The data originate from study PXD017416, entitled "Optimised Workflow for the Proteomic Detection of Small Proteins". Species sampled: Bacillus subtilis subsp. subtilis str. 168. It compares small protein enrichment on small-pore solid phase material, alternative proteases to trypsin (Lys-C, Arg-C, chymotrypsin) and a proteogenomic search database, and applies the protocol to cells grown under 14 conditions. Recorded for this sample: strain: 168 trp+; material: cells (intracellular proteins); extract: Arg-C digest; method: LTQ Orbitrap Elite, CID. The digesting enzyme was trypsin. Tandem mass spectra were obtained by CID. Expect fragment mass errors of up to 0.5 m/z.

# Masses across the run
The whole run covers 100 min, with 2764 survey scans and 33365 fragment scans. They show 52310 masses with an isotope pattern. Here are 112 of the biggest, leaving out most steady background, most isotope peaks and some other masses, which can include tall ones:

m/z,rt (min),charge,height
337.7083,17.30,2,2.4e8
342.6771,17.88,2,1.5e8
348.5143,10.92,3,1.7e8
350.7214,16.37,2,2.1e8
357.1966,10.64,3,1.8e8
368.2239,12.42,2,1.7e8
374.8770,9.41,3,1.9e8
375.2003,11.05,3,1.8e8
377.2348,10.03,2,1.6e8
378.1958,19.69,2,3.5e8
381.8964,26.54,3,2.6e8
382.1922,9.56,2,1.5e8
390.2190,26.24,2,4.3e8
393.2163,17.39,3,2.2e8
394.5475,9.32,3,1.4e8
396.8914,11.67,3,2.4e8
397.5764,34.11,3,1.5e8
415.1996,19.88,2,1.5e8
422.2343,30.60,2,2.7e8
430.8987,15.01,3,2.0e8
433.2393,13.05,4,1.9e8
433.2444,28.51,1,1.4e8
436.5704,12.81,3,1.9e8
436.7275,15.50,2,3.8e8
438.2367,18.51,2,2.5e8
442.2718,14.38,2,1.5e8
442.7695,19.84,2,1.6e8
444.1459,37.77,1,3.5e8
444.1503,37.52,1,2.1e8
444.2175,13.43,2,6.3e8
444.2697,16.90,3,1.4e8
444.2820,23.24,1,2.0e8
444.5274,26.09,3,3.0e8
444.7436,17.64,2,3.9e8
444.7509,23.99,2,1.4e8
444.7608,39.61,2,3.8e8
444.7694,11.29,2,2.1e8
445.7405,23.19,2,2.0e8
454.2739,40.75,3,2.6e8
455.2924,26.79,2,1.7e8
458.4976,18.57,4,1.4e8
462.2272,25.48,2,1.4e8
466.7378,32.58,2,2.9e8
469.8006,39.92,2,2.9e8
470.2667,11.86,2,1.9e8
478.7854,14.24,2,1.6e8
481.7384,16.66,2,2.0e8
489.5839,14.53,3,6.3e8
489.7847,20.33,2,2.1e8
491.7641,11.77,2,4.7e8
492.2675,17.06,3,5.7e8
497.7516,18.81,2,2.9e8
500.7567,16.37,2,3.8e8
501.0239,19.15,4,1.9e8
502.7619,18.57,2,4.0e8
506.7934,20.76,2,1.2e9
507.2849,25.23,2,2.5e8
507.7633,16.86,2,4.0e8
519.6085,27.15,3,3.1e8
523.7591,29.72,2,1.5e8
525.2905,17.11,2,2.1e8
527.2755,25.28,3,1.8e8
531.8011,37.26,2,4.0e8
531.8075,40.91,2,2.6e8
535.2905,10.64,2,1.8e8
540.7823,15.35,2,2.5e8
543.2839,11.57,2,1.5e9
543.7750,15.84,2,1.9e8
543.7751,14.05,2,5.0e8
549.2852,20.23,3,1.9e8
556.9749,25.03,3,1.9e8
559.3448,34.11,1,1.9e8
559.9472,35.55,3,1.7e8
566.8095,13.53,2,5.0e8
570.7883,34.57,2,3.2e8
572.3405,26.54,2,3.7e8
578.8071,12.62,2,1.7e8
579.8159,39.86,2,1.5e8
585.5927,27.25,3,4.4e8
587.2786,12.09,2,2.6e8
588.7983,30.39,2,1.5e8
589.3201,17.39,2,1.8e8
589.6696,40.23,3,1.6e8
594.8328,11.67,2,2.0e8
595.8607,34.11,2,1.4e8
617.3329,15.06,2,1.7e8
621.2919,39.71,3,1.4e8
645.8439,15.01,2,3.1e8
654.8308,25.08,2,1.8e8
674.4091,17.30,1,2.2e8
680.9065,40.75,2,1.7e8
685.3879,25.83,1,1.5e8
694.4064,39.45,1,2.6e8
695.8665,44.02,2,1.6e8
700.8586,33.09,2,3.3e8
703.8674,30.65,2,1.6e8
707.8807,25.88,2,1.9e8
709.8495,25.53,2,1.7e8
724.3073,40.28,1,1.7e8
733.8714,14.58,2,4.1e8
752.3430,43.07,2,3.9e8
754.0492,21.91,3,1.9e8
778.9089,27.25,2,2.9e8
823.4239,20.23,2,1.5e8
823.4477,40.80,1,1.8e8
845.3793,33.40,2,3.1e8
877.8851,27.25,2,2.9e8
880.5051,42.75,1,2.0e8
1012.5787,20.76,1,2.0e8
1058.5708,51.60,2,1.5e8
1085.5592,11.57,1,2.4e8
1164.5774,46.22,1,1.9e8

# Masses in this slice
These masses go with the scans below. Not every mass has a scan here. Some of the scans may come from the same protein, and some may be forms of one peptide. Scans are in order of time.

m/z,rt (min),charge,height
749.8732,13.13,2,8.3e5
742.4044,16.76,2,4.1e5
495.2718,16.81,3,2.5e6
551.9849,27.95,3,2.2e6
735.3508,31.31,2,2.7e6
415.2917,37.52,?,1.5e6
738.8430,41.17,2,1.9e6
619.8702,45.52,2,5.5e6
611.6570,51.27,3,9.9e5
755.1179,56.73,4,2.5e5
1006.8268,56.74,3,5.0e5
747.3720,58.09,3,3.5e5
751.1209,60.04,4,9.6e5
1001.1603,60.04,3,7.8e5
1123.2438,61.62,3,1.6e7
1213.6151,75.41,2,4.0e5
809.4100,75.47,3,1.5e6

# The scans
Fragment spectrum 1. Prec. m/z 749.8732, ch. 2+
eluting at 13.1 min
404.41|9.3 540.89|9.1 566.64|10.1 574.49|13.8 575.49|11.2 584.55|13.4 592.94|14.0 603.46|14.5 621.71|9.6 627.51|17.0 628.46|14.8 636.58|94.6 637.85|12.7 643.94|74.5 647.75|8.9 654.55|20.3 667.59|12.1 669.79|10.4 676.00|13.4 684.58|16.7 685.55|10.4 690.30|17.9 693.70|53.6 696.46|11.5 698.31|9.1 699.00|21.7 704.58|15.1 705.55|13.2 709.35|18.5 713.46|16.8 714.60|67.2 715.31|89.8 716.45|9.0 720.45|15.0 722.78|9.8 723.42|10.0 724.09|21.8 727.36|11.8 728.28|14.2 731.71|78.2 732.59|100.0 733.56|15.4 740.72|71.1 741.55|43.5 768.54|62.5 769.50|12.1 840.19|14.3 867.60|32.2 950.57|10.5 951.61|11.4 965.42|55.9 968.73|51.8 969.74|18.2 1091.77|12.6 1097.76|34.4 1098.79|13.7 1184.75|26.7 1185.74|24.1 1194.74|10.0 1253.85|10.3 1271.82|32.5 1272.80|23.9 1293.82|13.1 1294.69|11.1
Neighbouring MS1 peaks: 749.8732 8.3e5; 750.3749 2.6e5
Best match: LNSSETVNSYEKK (almost certain)
Peaks accounted for:
404.41 → y3+
592.94 → y10++
636.58 → y11++
654.55 → y5+
693.70 → y12++
713.46 → b7-H2O+
740.72 → p-H2O++
768.54 → y6+
769.50 → y6+ isotope
867.60 → y7+
968.73 → y8+
969.74 → y8+ isotope
1097.76 → y9+
1098.79 → y9+ isotope
1184.75 → y10+
1185.74 → y10+ isotope
1271.82 → y11+
1272.80 → y11+ isotope

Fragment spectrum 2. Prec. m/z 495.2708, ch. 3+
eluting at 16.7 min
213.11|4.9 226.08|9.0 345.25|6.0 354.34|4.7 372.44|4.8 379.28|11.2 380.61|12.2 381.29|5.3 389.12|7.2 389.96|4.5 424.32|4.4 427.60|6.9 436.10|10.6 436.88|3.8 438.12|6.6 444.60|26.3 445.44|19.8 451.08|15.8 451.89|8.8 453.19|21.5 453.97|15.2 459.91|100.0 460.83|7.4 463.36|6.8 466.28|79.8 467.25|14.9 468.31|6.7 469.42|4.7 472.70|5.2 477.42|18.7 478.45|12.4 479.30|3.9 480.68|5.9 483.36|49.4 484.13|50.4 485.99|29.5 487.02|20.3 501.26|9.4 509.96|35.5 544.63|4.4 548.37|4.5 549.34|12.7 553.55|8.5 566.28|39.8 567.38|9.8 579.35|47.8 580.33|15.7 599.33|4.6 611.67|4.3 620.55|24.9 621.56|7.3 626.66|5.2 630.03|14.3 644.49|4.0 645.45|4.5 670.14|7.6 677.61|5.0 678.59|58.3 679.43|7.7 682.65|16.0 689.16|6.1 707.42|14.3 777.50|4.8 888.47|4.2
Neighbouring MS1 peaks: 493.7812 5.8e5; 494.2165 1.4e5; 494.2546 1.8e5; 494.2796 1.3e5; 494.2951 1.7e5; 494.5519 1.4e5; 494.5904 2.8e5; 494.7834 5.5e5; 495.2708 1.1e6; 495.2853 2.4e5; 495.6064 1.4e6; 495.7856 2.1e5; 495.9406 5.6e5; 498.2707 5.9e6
Best match: KPKPDPNQLSFGR (almost certain)
Peaks accounted for:
226.08 → b2+ or b4++
379.28 → y3+
453.19 → b8++
459.91 → y8++
466.28 → y4+
467.25 → y4+ isotope
501.26 → b9-NH3++ or b9-H2O++
509.96 → b9++
548.37 → b5-H2O+
549.34 → b5-NH3+
553.55 → b10++
566.28 → b5+ or y10++
579.35 → y5+
580.33 → y5+ isotope
630.03 → y11++
678.59 → y12++
707.42 → y6+
777.50 → b7+
888.47 → b8-NH3+

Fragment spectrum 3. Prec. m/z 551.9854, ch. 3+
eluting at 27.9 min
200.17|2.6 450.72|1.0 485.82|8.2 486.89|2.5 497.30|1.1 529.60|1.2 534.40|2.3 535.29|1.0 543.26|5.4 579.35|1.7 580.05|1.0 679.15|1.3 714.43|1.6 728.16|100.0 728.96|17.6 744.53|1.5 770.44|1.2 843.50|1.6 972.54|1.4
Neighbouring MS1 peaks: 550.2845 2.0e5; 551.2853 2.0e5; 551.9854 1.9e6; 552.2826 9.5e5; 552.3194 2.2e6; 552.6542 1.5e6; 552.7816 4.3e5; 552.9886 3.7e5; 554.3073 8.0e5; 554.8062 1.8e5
Best match: unassigned

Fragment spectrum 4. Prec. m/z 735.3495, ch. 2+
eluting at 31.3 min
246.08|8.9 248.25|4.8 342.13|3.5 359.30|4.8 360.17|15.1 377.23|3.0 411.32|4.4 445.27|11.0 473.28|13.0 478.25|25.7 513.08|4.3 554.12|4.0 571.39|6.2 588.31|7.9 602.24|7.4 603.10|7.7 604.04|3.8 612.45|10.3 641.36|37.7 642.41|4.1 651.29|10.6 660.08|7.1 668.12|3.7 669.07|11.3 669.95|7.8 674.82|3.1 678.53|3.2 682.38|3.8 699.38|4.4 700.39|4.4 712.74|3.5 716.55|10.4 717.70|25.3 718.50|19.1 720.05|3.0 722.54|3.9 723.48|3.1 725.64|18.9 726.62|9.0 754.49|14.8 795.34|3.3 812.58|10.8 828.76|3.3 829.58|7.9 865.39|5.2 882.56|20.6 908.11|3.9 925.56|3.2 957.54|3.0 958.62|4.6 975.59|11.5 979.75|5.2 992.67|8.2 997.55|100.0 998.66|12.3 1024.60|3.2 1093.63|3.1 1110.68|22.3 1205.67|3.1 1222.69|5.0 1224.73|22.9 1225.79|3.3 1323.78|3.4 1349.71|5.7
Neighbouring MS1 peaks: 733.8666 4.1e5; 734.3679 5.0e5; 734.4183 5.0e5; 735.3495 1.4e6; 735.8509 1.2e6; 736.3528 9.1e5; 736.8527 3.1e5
Best match: MNNIDQLYTETK (almost certain)
Peaks accounted for:
246.08 → b2+
248.25 → y2+
342.13 → b3-H2O+
359.30 → y3-H2O+
360.17 → b3+
377.23 → y3+
445.27 → a4+
473.28 → b4+
478.25 → y4+
571.39 → b5-NH3+
588.31 → b5+
641.36 → y5+
642.41 → y5+ isotope
699.38 → b6-NH3+
716.55 → b6+
754.49 → y6+
829.58 → b7+
882.56 → y7+
975.59 → b8-NH3+
992.67 → b8+
997.55 → y8+
998.66 → y8+ isotope
1110.68 → y9+
1205.67 → b10-NH3+
1222.69 → b10+
1224.73 → y10+
1225.79 → y10+ isotope
1323.78 → b11+

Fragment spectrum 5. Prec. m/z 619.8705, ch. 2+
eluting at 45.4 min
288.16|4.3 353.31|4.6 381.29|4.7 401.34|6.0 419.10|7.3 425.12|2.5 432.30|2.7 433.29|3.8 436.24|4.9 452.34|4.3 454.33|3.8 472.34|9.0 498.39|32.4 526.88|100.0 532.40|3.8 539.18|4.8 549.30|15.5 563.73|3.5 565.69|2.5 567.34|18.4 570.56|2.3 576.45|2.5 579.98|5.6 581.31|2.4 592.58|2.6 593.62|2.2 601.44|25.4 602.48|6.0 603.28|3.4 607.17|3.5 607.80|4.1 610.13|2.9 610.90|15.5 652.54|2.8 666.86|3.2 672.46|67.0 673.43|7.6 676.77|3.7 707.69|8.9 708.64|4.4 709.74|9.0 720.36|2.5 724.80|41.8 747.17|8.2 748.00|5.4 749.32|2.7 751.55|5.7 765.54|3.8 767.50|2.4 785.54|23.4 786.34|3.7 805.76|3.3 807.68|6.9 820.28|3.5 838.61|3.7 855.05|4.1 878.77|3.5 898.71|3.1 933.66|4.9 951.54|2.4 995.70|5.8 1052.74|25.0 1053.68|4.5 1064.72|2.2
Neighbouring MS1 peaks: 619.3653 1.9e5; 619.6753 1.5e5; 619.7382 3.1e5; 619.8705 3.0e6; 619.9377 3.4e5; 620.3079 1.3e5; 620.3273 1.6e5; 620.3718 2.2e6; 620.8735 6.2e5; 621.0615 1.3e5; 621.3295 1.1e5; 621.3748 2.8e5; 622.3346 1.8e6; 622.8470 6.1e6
Best match: SVGPLLAEAIIR (almost certain)
Peaks accounted for:
288.16 → y2+
401.34 → y3+
436.24 → b5-H2O+
472.34 → y4+
498.39 → y9++
526.88 → y10++
549.30 → b6-H2O+
567.34 → b6+
576.45 → y11++
601.44 → y5+
602.48 → y5+ isotope
610.90 → p-H2O++
672.46 → y6+
673.43 → y6+ isotope
785.54 → y7+
838.61 → b9+
898.71 → y8+
933.66 → b10-H2O+
951.54 → b10+
995.70 → y9+
1052.74 → y10+
1053.68 → y10+ isotope
1064.72 → b11+

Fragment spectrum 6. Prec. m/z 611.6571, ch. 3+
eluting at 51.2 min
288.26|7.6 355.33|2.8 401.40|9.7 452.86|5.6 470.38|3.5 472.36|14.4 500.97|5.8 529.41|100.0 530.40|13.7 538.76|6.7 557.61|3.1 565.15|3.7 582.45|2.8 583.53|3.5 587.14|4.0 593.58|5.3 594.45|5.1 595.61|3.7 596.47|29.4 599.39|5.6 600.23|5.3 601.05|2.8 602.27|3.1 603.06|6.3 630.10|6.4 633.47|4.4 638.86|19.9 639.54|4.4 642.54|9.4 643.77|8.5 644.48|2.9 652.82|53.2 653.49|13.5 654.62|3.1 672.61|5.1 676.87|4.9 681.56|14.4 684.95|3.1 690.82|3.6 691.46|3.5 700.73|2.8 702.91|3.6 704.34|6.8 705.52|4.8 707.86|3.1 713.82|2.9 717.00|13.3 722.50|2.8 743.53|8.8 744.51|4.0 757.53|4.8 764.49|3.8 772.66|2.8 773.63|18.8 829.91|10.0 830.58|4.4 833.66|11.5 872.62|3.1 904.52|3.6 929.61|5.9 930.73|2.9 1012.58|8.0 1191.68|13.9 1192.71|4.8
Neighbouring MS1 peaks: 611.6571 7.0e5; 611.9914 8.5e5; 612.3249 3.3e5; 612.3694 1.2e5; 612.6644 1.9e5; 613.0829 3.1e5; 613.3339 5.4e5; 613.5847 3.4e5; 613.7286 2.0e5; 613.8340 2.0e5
Best match: DGYIVVEGRAKDQINR (more likely than not)
Peaks accounted for:
500.97 → y8++
529.41 → y9++
652.82 → b12++
773.63 → y6+
829.91 → b15++
833.66 → b8+

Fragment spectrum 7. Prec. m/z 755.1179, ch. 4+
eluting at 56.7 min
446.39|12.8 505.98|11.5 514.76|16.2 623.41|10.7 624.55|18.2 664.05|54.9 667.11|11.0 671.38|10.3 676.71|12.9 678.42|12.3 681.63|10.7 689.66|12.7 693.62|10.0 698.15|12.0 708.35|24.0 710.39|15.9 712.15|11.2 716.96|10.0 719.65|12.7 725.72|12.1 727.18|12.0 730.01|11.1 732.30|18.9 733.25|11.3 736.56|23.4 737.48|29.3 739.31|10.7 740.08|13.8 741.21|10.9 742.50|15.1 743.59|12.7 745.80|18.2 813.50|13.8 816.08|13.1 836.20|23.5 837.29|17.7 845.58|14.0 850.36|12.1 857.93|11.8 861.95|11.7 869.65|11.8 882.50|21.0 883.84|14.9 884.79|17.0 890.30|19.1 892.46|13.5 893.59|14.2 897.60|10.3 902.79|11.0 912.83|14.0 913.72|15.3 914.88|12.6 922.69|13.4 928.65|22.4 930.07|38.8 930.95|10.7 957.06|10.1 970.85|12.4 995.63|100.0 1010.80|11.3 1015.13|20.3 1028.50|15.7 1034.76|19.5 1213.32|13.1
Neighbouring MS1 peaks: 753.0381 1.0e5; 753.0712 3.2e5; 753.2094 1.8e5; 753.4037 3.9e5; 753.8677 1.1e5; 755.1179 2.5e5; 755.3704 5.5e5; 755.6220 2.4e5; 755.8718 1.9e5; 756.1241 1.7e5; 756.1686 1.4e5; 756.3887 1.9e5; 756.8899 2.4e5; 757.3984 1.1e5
Best match: SM[Oxidation]LSHIQNTPESDELLKQIEDFVATR (almost certain)
Peaks accounted for:
446.39 → y4+
514.76 → b9++
664.05 → y17+++
671.38 → b12++
708.35 → y6+
813.50 → b7+
882.50 → y15++
995.63 → y17++
1028.50 → b9+
1034.76 → b18++
1213.32 → b21++

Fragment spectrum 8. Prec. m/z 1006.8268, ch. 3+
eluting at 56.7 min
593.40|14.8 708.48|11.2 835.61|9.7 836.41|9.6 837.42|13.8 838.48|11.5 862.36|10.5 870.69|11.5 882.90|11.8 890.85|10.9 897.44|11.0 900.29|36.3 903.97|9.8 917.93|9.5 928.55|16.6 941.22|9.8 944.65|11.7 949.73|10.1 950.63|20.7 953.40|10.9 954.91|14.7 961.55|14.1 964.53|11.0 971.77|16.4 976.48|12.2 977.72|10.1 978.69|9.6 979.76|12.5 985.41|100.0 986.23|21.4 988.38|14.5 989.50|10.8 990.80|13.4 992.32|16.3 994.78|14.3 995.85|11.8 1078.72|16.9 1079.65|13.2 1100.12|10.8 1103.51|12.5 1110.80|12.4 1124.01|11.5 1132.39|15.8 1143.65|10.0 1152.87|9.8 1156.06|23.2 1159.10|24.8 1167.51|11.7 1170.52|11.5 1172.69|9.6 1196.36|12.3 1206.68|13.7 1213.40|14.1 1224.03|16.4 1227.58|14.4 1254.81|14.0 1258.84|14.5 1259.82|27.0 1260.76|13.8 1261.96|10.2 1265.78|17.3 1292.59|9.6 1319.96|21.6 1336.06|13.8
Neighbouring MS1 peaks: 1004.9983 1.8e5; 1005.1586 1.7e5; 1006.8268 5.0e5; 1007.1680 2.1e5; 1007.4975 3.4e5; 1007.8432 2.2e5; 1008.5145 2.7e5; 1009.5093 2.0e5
Best match: SM[Oxidation]LSHIQN[Deamidated]TPESDELLKQIEDFVATR (about even); or SM[Oxidation]LSHIQ[Deamidated]NTPESDELLKQIEDFVATR (less likely); or SM[Oxidation]LSHIQNTPESDELLKQ[Deamidated]IEDFVATR (less likely)
Peaks accounted for under the best match:
593.40 → y5+
708.48 → y6+
837.42 → y7+
882.90 → y15++
928.55 → b8+
950.63 → y8+
1078.72 → y9+
1079.65 → y9+ isotope
1206.68 → y10+
1319.96 → y11+

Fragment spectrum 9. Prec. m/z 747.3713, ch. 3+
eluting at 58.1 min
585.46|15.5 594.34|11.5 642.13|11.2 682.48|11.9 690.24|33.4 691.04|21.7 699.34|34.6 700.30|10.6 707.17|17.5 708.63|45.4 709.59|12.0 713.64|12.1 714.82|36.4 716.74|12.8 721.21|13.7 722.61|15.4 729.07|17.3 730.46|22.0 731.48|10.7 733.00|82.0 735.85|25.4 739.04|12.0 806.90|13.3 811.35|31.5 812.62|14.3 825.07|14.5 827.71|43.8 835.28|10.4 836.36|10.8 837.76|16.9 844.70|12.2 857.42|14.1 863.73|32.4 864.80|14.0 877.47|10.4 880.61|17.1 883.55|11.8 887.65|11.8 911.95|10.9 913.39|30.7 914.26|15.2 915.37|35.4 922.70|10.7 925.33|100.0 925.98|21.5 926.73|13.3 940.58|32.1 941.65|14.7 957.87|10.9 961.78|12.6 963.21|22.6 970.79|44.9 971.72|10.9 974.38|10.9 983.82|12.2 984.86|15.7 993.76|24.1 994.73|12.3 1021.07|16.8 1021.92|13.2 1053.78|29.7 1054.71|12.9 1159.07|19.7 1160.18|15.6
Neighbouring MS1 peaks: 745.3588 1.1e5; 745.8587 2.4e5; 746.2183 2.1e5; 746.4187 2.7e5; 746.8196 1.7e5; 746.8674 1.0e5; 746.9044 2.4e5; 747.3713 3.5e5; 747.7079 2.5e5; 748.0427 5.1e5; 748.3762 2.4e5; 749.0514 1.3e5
Best match: GDKDVNTLMNVLEEEVKAHV (almost certain)
Peaks accounted for:
594.34 → b11++
682.48 → y6+
690.24 → y18+++
699.34 → y12++
708.63 → b19+++
730.46 → b7+
731.48 → b7+ isotope
811.35 → y7+
844.70 → b15++
863.73 → y15++
913.39 → y16++
940.58 → y8+
941.65 → y8+ isotope
970.79 → y17++
993.76 → b18++

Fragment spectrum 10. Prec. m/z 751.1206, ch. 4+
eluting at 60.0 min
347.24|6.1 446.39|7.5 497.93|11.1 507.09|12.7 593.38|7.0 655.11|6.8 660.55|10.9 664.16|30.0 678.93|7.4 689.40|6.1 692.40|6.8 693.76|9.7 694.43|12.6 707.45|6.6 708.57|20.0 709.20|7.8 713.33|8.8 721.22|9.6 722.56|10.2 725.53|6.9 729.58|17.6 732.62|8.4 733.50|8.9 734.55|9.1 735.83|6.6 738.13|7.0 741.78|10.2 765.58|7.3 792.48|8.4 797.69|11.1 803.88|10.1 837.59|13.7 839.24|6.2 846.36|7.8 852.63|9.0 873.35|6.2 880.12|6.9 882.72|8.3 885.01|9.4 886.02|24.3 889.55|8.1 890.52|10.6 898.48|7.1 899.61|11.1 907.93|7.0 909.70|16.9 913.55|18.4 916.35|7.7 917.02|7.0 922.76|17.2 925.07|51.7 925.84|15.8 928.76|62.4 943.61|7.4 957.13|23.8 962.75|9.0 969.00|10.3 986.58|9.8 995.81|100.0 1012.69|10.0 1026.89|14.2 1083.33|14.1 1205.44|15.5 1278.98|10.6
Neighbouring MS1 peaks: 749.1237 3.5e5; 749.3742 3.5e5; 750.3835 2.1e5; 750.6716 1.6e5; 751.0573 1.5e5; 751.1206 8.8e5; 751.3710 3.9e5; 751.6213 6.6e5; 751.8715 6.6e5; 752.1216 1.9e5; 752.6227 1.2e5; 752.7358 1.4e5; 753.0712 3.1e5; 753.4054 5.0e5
Compared with scan 7, this peptide measures about 15.99 Da lighter. Shared peaks include that scan's y4+, y6+, y15++ and y17++. Shifted by that mass, divided by the ion's charge: scan 7's b7+ to 797.69, b9+ to 1012.69, b9++ to 507.09, b18++ to 1026.89, b21++ to 1205.44.
Best match: SMLSHIQNTPESDELLKQIEDFVATR (almost certain)
Peaks accounted for:
347.24 → y3+
446.39 → y4+
507.09 → b9++
593.38 → y5+
660.55 → y11++
708.57 → y6+
721.22 → b13++
797.69 → b7+
837.59 → y7+
839.24 → y14++
882.72 → y15++
889.55 → b16-H2O++
898.48 → b16++
928.76 → y24+++
962.75 → b17++
995.81 → y17++
1012.69 → b9+
1026.89 → b18++
1083.33 → b19++
1205.44 → b21++
1278.98 → b22++

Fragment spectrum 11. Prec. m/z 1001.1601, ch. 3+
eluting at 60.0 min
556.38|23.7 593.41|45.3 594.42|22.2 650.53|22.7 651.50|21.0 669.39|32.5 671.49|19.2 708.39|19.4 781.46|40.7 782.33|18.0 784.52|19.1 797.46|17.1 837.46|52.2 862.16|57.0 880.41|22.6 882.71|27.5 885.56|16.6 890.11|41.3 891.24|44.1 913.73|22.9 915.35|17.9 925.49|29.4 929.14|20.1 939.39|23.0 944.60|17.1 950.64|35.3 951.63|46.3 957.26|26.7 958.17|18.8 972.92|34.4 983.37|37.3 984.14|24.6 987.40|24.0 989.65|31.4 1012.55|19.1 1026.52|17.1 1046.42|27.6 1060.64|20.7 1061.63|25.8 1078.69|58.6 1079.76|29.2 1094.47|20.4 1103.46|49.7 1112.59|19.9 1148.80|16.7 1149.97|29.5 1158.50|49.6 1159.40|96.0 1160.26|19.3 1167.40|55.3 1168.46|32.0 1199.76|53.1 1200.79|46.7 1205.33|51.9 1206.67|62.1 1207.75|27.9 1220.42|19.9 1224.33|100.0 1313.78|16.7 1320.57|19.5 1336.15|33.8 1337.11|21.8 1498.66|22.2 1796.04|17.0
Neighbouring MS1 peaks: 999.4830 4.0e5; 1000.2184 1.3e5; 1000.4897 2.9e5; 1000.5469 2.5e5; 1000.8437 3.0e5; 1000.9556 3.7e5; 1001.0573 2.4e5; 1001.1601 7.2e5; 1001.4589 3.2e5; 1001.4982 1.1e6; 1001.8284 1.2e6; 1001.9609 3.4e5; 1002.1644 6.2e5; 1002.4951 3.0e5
The same neutral mass as scan 10, at another charge and at about the same time. The peaks in common include scan 10's b7+, b9+, b18++, b21++, y5+, y6+, y7+ and y15++.
Best match: SMLSHIQNTPESDELLKQIEDFVATR (almost certain)
Peaks accounted for:
556.38 → b5+
593.41 → y5+
594.42 → y5+ isotope
669.39 → b6+
708.39 → y6+
781.46 → y13++
797.46 → b7+
837.46 → y7+
862.16 → y22+++
882.71 → y15++
950.64 → y8+
1012.55 → b9+
1026.52 → b18++
1046.42 → y18++
1060.64 → y9-H2O+
1061.63 → y9-NH3+
1078.69 → y9+
1079.76 → y9+ isotope
1103.46 → y19++
1167.40 → y20++
1205.33 → b21++
1206.67 → y10+
1207.75 → y10+ isotope
1336.15 → y23++
1796.04 → b16+

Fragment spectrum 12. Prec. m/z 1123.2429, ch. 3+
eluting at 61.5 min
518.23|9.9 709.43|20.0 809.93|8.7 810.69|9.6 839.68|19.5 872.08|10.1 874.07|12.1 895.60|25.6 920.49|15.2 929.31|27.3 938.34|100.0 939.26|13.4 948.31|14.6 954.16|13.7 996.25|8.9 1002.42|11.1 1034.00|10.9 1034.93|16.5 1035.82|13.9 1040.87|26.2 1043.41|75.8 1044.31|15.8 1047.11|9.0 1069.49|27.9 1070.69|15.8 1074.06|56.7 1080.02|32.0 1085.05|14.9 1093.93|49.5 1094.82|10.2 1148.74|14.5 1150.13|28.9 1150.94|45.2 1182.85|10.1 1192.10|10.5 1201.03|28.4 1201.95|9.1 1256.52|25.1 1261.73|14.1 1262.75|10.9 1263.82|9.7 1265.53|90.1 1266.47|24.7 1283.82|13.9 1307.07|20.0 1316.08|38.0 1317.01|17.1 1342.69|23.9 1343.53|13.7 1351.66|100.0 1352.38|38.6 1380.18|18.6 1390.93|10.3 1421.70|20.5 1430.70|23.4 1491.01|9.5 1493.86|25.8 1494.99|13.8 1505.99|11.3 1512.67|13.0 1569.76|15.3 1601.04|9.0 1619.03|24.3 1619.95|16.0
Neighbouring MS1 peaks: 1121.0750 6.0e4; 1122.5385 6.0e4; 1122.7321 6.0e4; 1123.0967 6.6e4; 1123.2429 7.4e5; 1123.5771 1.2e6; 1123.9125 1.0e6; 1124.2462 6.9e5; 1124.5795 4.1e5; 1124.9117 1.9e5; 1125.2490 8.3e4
Best match: TAGNYASSLKAQQVAEEKGFSQVLWLDGIEK (more likely than not)
Peaks accounted for:
810.69 → b16++ or y14++
1040.87 → b20++ or y28-H2O+++
1047.11 → y28+++
1148.74 → b22++
1352.38 → y24++
1512.67 → y27++
1569.76 → y28++

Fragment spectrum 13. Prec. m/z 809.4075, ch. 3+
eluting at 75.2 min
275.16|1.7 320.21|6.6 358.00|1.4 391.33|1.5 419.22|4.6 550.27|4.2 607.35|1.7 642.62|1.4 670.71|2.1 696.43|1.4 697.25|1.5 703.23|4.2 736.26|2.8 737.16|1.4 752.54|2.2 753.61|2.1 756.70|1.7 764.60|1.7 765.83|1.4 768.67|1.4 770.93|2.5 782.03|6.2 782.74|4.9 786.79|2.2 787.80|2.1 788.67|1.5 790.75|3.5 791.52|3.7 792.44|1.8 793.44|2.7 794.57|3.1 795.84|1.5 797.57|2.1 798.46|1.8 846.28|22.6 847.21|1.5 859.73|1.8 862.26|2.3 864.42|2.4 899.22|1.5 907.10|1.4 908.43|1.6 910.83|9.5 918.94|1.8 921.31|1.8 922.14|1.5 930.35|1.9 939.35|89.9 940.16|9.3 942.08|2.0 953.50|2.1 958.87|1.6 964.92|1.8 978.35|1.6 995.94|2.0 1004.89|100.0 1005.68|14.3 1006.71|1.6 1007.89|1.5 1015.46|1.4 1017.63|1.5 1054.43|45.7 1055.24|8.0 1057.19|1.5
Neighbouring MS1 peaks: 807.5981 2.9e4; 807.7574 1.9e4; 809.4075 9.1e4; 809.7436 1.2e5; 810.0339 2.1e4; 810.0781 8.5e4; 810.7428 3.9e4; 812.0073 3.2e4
Best match: DGFVMGEGAGIIVLEELEHALAR (highly likely)
Peaks accounted for:
320.21 → b3+
419.22 → b4+
550.27 → b5+
736.26 → b7+
737.16 → b7+ isotope
782.03 → y14++
791.52 → y7-H2O+
792.44 → y7-H2O+ isotope
793.44 → b8+
846.28 → y16++
864.42 → b9+
910.83 → y17++
939.35 → y18++
1004.89 → y19++
1054.43 → y20++

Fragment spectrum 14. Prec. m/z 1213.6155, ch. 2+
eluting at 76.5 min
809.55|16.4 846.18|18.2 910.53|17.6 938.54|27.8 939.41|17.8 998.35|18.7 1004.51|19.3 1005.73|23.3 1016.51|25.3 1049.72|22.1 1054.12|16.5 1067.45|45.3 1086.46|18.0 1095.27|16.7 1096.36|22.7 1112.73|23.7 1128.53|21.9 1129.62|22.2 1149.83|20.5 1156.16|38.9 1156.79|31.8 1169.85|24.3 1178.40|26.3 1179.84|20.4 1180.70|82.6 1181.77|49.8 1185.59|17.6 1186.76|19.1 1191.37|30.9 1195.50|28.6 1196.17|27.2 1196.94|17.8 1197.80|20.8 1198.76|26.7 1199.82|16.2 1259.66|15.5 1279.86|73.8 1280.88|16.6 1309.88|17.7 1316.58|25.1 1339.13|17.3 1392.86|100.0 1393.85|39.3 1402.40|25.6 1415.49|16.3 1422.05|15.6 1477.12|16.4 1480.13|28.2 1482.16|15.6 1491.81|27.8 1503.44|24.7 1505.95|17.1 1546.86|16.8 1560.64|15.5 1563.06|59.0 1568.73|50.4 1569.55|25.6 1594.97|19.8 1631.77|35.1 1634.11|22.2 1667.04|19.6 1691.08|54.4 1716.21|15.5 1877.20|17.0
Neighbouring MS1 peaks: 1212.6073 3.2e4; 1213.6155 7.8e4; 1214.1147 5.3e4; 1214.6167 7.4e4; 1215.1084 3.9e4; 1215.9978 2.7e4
Best match: DGFVMGEGAGIIVLEELEHALAR (almost certain)
Peaks accounted for:
809.55 → y7+
846.18 → y16++ or b9-H2O+
910.53 → y17++
938.54 → y8+
939.41 → y8+ isotope
1016.51 → b11-H2O+
1054.12 → y20++
1067.45 → y9+
1129.62 → b12-H2O+
1156.16 → y22++
1180.70 → y10+
1181.77 → y10+ isotope
1279.86 → y11+
1280.88 → y11+ isotope
1392.86 → y12+
1393.85 → y12+ isotope
1505.95 → y13+
1563.06 → y14+
1634.11 → y15+
1691.08 → y16+
1877.20 → y18+

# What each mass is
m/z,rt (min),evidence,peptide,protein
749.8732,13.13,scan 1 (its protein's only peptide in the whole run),LNSSETVNSYEKK,nin (rests on one peptide)
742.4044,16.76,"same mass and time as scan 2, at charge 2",KPKPDPNQLSFGR,ilvK
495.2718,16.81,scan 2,KPKPDPNQLSFGR,ilvK
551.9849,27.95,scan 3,unknown,-
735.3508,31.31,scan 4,MNNIDQLYTETK,fliT
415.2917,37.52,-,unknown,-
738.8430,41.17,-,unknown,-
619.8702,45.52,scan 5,SVGPLLAEAIIR,prs
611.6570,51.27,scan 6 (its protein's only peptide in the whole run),DGYIVVEGRAKDQINR (uncertain),"dhbE, if the peptide is right (rests on one peptide)"
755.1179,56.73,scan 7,SM[Oxidation]LSHIQNTPESDELLKQIEDFVATR,fliT
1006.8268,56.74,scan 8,SM[Oxidation]LSHIQN[Deamidated]TPESDELLKQIEDFVATR (site uncertain),fliT
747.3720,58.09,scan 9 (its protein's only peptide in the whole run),GDKDVNTLMNVLEEEVKAHV,trpB (rests on one peptide)
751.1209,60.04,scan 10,SMLSHIQNTPESDELLKQIEDFVATR,fliT
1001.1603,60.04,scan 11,SMLSHIQNTPESDELLKQIEDFVATR,fliT
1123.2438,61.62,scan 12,TAGNYASSLKAQQVAEEKGFSQVLWLDGIEK (uncertain),"ilvK, if the peptide is right"
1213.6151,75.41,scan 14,DGFVMGEGAGIIVLEELEHALAR,fabF
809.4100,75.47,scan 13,DGFVMGEGAGIIVLEELEHALAR,fabF

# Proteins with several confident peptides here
- Scans 4, 7, 8, 10 and 11: 2 peptides of Flagellar protein FliT (fliT, P39740). These scans cover residues 1-38 of its 113 residues.